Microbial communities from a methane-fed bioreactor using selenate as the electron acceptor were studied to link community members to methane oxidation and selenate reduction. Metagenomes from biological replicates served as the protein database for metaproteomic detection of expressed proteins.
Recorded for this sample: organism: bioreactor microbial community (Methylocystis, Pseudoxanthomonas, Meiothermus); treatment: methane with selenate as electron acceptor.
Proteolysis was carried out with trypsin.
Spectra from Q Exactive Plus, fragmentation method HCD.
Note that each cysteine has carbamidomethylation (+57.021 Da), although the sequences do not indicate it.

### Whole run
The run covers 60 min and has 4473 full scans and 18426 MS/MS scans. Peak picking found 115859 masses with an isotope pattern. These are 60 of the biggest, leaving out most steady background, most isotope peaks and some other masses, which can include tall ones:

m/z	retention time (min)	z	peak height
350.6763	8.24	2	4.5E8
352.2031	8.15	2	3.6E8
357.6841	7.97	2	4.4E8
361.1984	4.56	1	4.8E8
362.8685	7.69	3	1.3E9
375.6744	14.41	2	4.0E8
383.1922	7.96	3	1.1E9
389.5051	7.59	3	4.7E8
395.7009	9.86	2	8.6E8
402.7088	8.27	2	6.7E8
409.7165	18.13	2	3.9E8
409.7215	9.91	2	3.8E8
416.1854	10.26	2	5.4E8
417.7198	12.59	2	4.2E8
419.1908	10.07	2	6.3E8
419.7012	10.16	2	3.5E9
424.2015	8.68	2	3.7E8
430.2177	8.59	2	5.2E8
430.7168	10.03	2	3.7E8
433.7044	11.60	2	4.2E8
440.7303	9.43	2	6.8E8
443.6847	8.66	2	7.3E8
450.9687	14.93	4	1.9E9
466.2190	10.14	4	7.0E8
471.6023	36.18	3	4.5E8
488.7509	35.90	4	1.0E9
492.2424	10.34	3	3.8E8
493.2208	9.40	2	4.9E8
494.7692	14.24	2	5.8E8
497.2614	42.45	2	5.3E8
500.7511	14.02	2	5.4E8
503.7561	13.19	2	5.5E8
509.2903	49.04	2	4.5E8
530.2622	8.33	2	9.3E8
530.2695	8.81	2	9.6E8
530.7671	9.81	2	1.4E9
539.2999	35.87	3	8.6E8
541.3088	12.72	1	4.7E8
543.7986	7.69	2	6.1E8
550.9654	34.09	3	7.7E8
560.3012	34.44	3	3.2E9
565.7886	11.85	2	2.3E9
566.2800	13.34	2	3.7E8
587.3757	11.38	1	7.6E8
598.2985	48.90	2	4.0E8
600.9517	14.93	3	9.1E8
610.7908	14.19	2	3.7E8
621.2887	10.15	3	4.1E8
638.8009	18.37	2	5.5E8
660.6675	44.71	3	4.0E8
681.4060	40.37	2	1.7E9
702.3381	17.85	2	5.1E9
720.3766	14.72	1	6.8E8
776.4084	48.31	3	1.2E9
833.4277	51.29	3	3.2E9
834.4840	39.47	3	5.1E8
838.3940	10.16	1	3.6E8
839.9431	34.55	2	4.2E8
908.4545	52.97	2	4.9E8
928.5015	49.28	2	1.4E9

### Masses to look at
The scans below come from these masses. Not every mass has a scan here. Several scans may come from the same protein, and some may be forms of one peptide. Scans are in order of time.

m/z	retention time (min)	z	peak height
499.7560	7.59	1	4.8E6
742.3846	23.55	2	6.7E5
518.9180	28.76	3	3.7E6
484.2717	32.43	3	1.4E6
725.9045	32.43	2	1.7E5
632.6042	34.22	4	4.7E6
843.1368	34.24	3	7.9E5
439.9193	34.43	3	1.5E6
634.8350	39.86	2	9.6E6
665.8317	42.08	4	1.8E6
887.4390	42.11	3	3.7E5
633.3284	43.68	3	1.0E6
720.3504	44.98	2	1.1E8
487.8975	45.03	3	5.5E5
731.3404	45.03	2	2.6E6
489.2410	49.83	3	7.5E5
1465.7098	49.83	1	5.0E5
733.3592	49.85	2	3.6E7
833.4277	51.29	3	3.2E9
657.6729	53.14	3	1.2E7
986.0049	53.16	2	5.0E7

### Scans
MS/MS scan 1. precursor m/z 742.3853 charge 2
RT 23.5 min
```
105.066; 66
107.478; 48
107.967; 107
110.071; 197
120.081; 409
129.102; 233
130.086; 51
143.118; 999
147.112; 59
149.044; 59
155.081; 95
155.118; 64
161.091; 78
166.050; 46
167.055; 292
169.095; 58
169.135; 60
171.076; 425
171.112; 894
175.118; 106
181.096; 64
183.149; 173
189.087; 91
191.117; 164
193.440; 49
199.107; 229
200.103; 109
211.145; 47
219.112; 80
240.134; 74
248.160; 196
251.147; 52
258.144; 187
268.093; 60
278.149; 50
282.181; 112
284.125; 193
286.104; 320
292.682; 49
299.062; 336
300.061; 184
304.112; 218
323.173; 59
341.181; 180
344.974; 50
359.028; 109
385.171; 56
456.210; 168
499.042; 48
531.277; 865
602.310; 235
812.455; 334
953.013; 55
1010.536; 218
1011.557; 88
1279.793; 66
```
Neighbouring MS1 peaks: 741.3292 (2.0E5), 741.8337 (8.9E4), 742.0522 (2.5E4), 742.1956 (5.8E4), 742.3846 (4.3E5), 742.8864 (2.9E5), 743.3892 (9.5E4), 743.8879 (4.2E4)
First choice: GLSTDPTPIAPGETK
Probability correct: 99%
What each peak is:
129.102: y1-H2O
130.086: y1-NH3
143.118: a2
147.112: y1
155.081: int PG
161.091: int ST-CO
169.095: int AP
171.076: int ST-H2O
171.112: b2
181.096: int PT-H2O
183.149: int PI-CO
189.087: int ST
199.107: int PT
211.145: int PI
240.134: b3-H2O
248.160: y2
258.144: b3
282.181: int PIA
284.125: int PGE
286.104: int STD-H2O
304.112: int STD
341.181: b4-H2O
385.171: int PGET
456.210: b5-H2O
531.277: y5
602.310: y6
812.455: y8
1010.536: y10

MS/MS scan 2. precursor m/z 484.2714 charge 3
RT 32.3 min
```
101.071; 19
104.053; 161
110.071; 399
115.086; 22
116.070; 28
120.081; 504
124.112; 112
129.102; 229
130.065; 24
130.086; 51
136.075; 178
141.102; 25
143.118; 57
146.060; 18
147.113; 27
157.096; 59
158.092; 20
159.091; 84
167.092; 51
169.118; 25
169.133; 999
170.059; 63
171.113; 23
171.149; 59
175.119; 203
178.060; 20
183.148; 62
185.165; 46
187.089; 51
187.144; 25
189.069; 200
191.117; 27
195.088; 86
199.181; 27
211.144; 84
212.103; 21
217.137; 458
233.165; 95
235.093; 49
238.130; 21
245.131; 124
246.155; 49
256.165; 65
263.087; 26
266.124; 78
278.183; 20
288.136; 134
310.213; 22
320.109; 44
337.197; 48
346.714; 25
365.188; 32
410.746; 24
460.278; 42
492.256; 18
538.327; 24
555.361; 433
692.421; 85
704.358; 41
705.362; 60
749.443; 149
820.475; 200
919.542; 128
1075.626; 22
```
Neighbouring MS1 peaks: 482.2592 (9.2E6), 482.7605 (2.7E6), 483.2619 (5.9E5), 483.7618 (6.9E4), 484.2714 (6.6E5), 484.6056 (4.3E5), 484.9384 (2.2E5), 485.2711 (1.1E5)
First choice: LMMGVVAGHPIVAR
Probability correct: 99%
What each peak is:
104.053: M immonium
110.071: H immonium
158.092: y1-NH3
175.119: y1
217.137: a2
245.131: b2
246.155: y2
256.165: int GVV
266.124: int AGH
278.183: y5 2+
288.136: int MGV
310.213: int PIV
320.109: int MMG
346.714: y6 2+
410.746: y8 2+
460.278: y9 2+
538.327: y11 2+
555.361: y5
692.421: y6
749.443: y7
820.475: y8
919.542: y9
1075.626: y11

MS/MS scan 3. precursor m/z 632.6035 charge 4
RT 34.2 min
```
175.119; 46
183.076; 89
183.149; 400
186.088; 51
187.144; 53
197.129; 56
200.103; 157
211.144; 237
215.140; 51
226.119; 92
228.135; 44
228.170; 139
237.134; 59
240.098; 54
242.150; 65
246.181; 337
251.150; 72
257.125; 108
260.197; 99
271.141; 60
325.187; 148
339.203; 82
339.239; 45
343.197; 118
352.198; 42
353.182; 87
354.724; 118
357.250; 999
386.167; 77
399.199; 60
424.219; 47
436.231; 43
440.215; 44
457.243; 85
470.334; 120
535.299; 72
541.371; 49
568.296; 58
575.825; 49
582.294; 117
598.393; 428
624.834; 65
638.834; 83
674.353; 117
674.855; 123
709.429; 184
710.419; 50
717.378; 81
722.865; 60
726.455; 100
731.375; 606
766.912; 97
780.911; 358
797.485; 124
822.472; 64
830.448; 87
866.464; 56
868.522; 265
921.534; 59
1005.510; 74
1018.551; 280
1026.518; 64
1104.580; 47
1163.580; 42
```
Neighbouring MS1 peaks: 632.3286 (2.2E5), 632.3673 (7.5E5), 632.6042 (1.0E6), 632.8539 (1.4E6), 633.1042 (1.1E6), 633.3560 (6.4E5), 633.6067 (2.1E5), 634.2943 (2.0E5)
First choice: VKDNPTSGQVHLANVVAAQGALPIK
Probability correct: 99%
What each peak is:
186.088: int GQ
200.103: int AQ
211.144: b2-NH3
228.135: int QV
228.170: b2
237.134: int VH
242.150: int VAA
251.150: int HL
257.125: int AQG
260.197: y2
271.141: int AAQ
325.187: b3-H2O
339.203: int GALP
339.239: y3-H2O
343.197: b3
357.250: y3
436.231: int HLAN
440.215: b4-NH3
457.243: b4
470.334: y4
541.371: y5
582.294: b11 2+
598.393: y6
638.834: b12 2+
674.353: b13 2+
674.855: b13 2+ isotope
709.429: y7-NH3
722.865: b14-NH3 2+
726.455: y7
731.375: b14 2+
780.911: b15 2+
797.485: y8
830.448: b16 2+
868.522: y9
1026.518: b10
1163.580: b11

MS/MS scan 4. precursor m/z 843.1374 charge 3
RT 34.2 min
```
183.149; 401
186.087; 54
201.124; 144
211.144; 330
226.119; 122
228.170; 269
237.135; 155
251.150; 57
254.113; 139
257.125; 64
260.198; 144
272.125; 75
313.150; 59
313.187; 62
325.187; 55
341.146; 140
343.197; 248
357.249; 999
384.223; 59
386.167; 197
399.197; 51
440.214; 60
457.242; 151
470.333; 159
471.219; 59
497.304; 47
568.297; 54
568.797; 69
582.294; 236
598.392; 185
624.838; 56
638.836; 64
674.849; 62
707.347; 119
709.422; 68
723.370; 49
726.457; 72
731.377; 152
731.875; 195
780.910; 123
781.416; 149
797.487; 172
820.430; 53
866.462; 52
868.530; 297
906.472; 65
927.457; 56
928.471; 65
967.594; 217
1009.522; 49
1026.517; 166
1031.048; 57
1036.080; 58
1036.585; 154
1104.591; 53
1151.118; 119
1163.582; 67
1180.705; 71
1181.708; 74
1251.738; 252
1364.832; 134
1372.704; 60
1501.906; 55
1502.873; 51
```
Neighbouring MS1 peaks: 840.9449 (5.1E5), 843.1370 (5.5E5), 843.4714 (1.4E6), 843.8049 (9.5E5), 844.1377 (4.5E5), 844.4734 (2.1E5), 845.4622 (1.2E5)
The same neutral mass as scan 3, in a different charge state and at about the same time. Recurring here: that scan's b15 2+, y2, y3, y4, y6, y7, y8 and y9.
First choice: VKDNPTSGQVHLANVVAAQGALPIK
Probability correct: 99%
What each peak is:
186.087: int GQ
211.144: b2-NH3
228.170: b2
237.135: int VH
251.150: int HL
257.125: int AQG
260.198: y2
313.150: int NPT
313.187: int NVV
325.187: b3-H2O
343.197: b3
357.249: y3
384.223: int ANVV
440.214: b4-NH3
457.242: b4
470.333: y4
471.219: int PTSGQ
582.294: b11 2+
598.392: y6
638.836: b12 2+
709.422: y7-NH3
726.457: y7
731.377: b14 2+
731.875: b14 2+ isotope
780.910: b15 2+
781.416: b15 2+ isotope
797.487: y8
868.530: y9
927.457: b9
967.594: y10
1026.517: b10
1036.080: y21 2+
1163.582: b11
1180.705: y12
1181.708: y12 isotope
1251.738: y13
1364.832: y14
1501.906: y15

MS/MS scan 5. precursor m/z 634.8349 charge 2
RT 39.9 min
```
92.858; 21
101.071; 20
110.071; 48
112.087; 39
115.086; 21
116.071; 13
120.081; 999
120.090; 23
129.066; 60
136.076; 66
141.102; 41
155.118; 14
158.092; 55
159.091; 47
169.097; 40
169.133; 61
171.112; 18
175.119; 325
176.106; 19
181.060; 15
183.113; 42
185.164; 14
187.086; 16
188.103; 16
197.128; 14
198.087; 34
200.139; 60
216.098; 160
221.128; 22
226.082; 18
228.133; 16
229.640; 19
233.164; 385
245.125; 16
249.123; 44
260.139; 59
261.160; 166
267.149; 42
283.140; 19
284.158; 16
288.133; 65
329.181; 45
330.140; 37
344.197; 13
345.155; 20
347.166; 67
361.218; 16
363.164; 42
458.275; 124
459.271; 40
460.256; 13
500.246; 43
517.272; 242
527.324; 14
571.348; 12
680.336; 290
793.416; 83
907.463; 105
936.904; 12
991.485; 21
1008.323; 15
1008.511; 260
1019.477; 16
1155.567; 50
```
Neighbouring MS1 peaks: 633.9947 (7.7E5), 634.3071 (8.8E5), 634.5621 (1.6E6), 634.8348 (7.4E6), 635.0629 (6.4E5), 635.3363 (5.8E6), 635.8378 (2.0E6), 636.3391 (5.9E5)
First choice: IFTNLYGLGDR
Probability correct: 75%
Alternatives: IFTNLYGIGDR (prob. 25%)
These differ only by I and L, which have the same mass.
What each peak is, taking the likeliest candidate:
112.087: R-NH3 immonium
120.081: F immonium
136.076: Y immonium
158.092: y1-NH3
171.112: int GL
175.119: y1
188.103: int TN-CO
198.087: int TN-H2O
200.139: int NL-CO
216.098: int TN
221.128: int FT-CO
228.133: int NL
233.164: a2
249.123: int FT
261.160: b2
329.181: int TNL
330.140: y3-NH3
344.197: b3-H2O
345.155: int FTN-H2O
347.166: y3
363.164: int FTN
500.246: y5-NH3
517.272: y5
680.336: y6
793.416: y7
907.463: y8
991.485: y9-NH3
1008.511: y9

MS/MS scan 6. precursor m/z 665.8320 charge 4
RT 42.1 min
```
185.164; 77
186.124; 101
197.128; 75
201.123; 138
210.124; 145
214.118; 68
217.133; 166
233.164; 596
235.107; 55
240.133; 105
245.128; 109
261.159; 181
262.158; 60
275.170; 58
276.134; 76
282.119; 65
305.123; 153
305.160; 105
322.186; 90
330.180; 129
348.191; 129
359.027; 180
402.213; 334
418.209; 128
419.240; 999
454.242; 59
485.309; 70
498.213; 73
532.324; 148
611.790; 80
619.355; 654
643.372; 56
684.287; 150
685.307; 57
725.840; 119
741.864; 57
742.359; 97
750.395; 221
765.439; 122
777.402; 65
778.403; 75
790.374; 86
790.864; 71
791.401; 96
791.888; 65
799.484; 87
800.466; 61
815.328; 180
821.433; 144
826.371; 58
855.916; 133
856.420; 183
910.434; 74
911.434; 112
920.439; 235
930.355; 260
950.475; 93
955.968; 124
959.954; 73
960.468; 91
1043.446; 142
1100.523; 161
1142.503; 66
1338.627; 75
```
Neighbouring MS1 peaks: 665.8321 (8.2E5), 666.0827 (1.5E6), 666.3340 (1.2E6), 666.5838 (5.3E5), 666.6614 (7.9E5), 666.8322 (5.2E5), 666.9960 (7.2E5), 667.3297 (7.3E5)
First choice: LFSISGHVNRPCNVEEAMSIPFR
Probability correct: 99%
What each peak is:
186.124: int VN-CO
201.123: int SI
210.124: y3 2+
214.118: int VN
217.133: int PF-CO
233.164: a2
235.107: int FS
245.128: int PF
261.159: b2
282.119: int SGH
305.160: y2-NH3
322.186: y2
330.180: b3-H2O
348.191: b3
402.213: y3-NH3
419.240: y3
532.324: y4
619.355: y5
741.864: b13 2+
742.359: b13 2+ isotope
750.395: y6
791.401: b14 2+
821.433: y7
855.916: b15 2+
856.420: b15 2+ isotope
910.434: y15 2+
911.434: b16-H2O 2+
920.439: b16 2+
950.475: y8
955.968: b17 2+
959.954: y16 2+
1100.523: y19 2+

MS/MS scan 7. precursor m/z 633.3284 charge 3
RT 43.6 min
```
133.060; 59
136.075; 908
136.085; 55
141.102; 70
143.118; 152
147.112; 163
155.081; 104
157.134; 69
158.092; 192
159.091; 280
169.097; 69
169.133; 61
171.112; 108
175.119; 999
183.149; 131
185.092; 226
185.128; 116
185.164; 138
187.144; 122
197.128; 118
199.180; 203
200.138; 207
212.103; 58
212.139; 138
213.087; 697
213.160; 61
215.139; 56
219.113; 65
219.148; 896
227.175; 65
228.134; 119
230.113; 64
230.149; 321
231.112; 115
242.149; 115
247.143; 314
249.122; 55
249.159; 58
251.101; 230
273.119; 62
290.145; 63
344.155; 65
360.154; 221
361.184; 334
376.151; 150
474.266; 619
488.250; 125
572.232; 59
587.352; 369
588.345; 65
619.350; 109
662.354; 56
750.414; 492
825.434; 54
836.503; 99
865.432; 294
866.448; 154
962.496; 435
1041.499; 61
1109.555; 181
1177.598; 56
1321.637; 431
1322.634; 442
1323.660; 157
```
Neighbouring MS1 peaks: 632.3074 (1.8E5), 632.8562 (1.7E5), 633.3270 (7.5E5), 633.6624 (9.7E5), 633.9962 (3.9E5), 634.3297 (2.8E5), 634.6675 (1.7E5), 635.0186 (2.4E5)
First choice: VFTTKPDFPDYLLADR
Probability correct: 99%
What each peak is:
136.075: Y immonium
157.134: int LA-CO
158.092: y1-NH3
175.119: y1
185.092: int PD-CO
185.128: int LA
199.180: int LL-CO
212.139: int TK-H2O
213.087: int PD
219.148: a2
227.175: int LL
230.149: int TK
231.112: int FT-H2O
247.143: b2
249.122: int FT
273.119: y2-NH3
290.145: y2
344.155: y3-NH3
360.154: int PDF
361.184: y3
376.151: int PDY
474.266: y4
488.250: int KPDF
572.232: int PDFPD
587.352: y5
750.414: y6
865.432: y7
962.496: y8
1109.555: y9
1321.637: y11
1322.634: y11 isotope

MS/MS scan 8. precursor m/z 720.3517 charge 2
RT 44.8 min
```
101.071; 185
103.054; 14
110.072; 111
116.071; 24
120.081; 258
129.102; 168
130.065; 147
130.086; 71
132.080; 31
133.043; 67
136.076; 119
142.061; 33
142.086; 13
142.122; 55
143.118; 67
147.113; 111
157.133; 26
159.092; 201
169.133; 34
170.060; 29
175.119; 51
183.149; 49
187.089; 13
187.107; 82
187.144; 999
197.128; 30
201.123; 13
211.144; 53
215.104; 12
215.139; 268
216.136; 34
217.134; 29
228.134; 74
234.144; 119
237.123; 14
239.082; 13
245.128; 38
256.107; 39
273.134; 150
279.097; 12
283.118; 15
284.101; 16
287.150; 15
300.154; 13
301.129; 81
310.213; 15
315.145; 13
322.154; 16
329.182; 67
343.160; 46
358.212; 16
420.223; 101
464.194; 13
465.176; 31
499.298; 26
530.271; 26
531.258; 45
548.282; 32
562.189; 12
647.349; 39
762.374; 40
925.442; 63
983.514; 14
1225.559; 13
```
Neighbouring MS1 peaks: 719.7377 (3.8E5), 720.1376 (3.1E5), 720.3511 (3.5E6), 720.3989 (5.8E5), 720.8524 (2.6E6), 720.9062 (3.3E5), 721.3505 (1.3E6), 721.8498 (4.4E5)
First choice: TLNWYDVQWSK
Probability correct: 99%
What each peak is:
101.071: Q immonium
129.102: y1-H2O
130.086: y1-NH3
136.076: Y immonium
147.113: y1
159.092: W immonium
187.107: int DV-CO
187.144: a2
197.128: b2-H2O
215.104: int DV
215.139: b2
216.136: y2-H2O
228.134: int LN
234.144: y2
273.134: int NW-CO
279.097: int YD
287.150: int QW-CO
301.129: int NW
315.145: int QW
329.182: b3
343.160: int DVQ
420.223: y3
464.194: int NWY
465.176: int WYD
530.271: y4-H2O
531.258: y4-NH3
548.282: y4
647.349: y5
762.374: y6
925.442: y7
1225.559: y9

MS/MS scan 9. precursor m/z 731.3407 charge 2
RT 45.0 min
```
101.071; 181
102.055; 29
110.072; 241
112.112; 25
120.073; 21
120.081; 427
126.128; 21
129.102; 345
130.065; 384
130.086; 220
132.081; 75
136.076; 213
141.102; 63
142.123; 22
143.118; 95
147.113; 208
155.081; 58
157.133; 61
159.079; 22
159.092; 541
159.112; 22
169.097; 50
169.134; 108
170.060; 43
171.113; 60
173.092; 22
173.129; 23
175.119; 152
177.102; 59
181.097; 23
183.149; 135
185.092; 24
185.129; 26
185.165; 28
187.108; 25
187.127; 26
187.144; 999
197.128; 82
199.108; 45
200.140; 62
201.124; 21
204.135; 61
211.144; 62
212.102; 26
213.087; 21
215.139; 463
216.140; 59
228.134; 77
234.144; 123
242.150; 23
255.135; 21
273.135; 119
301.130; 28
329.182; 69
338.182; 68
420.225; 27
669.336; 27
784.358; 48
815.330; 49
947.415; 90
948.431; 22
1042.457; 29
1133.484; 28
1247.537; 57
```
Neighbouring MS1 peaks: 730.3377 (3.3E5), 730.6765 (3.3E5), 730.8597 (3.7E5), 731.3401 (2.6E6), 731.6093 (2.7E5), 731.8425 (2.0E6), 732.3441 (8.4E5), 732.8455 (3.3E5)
Compared with scan 8, this peptide measures about 21.98 Da heavier. Recurring here: that scan's b2, b3, y1, y2 and y3. Moved by the same mass: that scan's y6 to 784.358, y7 to 947.415, y9 to 1247.537.
First choice: TLNWYDVQWSK, carrying a sodium ion in place of a proton (+21.982 Da) at an undetermined site
Probability correct: 90%
What each peak is:
101.071: Q immonium
129.102: y1-H2O
130.086: y1-NH3
136.076: Y immonium
147.113: y1
159.092: W immonium
187.144: a2
197.128: b2-H2O
200.140: int LN-CO
215.139: b2
216.140: b2 isotope
228.134: int LN
234.144: y2
273.135: int NW-CO
301.130: int NW
329.182: b3
420.225: y3
784.358: y6
815.330: b6
947.415: y7
1042.457: b8
1247.537: y9

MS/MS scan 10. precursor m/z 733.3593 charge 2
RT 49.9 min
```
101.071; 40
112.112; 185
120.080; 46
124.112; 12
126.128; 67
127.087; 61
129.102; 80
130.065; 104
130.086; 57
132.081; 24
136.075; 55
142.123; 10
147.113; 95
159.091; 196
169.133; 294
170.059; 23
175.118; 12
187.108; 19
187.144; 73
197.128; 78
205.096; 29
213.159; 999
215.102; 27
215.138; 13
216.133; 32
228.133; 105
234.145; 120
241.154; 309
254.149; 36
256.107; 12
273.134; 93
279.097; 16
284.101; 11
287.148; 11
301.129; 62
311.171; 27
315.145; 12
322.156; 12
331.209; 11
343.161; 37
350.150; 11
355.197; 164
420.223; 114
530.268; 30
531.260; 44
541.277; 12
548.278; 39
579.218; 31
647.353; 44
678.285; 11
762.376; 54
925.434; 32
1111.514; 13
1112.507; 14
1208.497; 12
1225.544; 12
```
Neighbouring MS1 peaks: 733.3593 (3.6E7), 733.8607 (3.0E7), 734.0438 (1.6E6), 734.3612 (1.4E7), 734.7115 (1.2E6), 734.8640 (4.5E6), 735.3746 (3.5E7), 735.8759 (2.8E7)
Against scan 8, this peptide measures about 26.02 Da heavier. The peaks in common include that scan's y1, y2, y3, y4, y5, y6 and y7. Shifted by that mass: scan 8's b2 to 241.154, b3 to 355.197.
First choice: (+26)-TLNWYDVQWSK
Probability correct: 85%
Alternatives: another sequence or form (prob. 15%)
What each peak is:
101.071: Q immonium
129.102: y1-H2O
130.086: y1-NH3
136.075: Y immonium
147.113: y1
159.091: W immonium
187.108: int DV-CO
213.159: a2
215.102: int DV
216.133: y2-H2O
228.133: int LN
234.145: y2
241.154: b2
273.134: int NW-CO
279.097: int YD
287.148: int QW-CO
301.129: int NW
315.145: int QW
322.156: int WY-CO
343.161: int DVQ
350.150: int WY
355.197: b3
420.223: y3
530.268: y4-H2O
531.260: y4-NH3
541.277: b4
548.278: y4
579.218: int NWYD
647.353: y5
762.376: y6
925.434: y7
1111.514: y8

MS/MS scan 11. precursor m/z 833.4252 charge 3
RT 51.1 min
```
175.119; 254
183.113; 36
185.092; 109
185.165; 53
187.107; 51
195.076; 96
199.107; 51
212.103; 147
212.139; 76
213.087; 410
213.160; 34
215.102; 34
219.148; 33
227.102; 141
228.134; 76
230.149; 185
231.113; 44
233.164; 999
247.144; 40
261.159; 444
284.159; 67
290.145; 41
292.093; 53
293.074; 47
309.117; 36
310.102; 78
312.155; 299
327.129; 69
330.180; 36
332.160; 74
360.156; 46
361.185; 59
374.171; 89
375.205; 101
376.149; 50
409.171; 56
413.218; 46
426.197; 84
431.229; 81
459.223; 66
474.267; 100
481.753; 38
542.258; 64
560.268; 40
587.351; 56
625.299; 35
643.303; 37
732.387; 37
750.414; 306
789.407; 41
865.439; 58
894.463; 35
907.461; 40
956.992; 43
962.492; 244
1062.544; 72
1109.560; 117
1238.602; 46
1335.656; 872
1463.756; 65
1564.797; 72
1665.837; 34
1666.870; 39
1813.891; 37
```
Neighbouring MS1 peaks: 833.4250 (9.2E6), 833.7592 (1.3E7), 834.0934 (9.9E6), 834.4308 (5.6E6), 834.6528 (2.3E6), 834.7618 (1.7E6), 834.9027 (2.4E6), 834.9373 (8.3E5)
First choice: no peptide assigned

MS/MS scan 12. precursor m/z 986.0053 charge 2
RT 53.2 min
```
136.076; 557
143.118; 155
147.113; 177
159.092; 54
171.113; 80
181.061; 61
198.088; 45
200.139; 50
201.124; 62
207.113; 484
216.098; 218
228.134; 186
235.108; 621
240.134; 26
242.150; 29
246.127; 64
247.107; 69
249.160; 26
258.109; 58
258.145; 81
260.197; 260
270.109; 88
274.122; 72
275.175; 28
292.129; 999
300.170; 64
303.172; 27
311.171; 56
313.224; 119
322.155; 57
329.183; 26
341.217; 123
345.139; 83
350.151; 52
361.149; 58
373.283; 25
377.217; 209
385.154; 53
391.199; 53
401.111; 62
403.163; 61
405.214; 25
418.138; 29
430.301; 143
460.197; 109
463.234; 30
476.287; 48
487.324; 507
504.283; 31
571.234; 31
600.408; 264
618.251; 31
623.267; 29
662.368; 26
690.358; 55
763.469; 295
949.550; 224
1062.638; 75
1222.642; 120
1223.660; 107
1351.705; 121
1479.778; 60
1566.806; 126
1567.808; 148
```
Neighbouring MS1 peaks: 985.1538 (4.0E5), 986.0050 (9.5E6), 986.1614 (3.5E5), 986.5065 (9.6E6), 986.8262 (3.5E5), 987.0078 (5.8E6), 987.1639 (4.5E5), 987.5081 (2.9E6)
First choice: YAGLSQECLWYIGGIIK
Probability correct: 99%
What each peak is:
136.076: Y immonium
143.118: int GL-CO
147.113: y1
159.092: W immonium
171.113: int GL
198.088: int SQ-H2O
201.124: int LS
207.113: a2
216.098: int SQ
228.134: int IGG
235.108: b2
240.134: int GLS-H2O
242.150: int AGL
258.109: int QE
258.145: int GLS
260.197: y2
274.122: b3-H2O
292.129: b3
300.170: int LW
311.171: int LSQ-H2O
322.155: int WY-CO
329.183: int LSQ
341.217: int IGGI
345.139: int SQE
350.151: int WY
373.283: y3
377.217: a4
385.154: int ECL-H2O
391.199: int YIGG
403.163: int ECL
405.214: b4
418.138: int QEC
430.301: y4
463.234: int LWY
487.324: y5
600.408: y6
623.267: int CLWY
763.469: y7
949.550: y8
1062.638: y9
1351.705: y11
1479.778: y12
1566.806: y13
1567.808: y13 isotope

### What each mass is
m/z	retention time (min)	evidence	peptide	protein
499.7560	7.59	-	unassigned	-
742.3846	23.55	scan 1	GLSTDPTPIAPGETK	Methane monooxygenase/ammonia monooxygenase subunit B (A0ABX6EKH0)
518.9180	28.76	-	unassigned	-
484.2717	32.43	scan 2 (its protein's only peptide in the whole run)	LMMGVVAGHPIVAR	aroA (rests on one peptide)
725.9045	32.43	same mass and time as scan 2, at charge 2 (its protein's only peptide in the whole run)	LMMGVVAGHPIVAR	aroA (rests on one peptide)
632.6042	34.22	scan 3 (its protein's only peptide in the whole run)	VKDNPTSGQVHLANVVAAQGALPIK	Heme-binding protein (A0A9W6GSN7) (rests on one peptide)
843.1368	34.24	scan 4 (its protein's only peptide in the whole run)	VKDNPTSGQVHLANVVAAQGALPIK	Heme-binding protein (A0A9W6GSN7) (rests on one peptide)
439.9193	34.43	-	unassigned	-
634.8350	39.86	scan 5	IFTNLYGLGDR (I or L uncertain)	nuoF
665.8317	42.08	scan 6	LFSISGHVNRPCNVEEAMSIPFR	a variant or close relative of nuoF
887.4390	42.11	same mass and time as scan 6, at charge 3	LFSISGHVNRPCNVEEAMSIPFR	a variant or close relative of nuoF
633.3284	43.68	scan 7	VFTTKPDFPDYLLADR	Methane monooxygenase/ammonia monooxygenase subunit B (A0ABX6EKH0)
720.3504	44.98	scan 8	TLNWYDVQWSK	Methane monooxygenase/ammonia monooxygenase subunit B (A0ABX6EKH0)
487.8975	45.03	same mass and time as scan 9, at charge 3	TLNWYDVQWSK plus a sodium ion in place of a proton (+21.982 Da), site not determined	Methane monooxygenase/ammonia monooxygenase subunit B (A0ABX6EKH0)
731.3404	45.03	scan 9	TLNWYDVQWSK with a sodium ion in place of a proton (+21.982 Da); the site is not settled	Methane monooxygenase/ammonia monooxygenase subunit B (A0ABX6EKH0)
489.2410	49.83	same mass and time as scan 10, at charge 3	(+26)-TLNWYDVQWSK	Methane monooxygenase/ammonia monooxygenase subunit B (A0ABX6EKH0)
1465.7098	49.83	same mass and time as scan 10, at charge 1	(+26)-TLNWYDVQWSK	Methane monooxygenase/ammonia monooxygenase subunit B (A0ABX6EKH0)
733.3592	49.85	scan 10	(+26)-TLNWYDVQWSK	Methane monooxygenase/ammonia monooxygenase subunit B (A0ABX6EKH0)
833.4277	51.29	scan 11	unassigned	-
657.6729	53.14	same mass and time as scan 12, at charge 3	YAGLSQECLWYIGGIIK	glnA
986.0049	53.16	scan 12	YAGLSQECLWYIGGIIK	glnA

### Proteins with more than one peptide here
- Scans 1, 7, 8, 9 and 10: 3 peptides of Methane monooxygenase/ammonia monooxygenase subunit B (F7D13_05015, A0ABX6EKH0, Methylocystis rosea). These scans cover residues 42-52 and 331-361 of its 420 residues.
- Scans 5 and 6: 2 peptides of NADH-quinone oxidoreductase subunit F (nuoF, A0ABX6EIA7, Methylocystis rosea) or of its close relatives.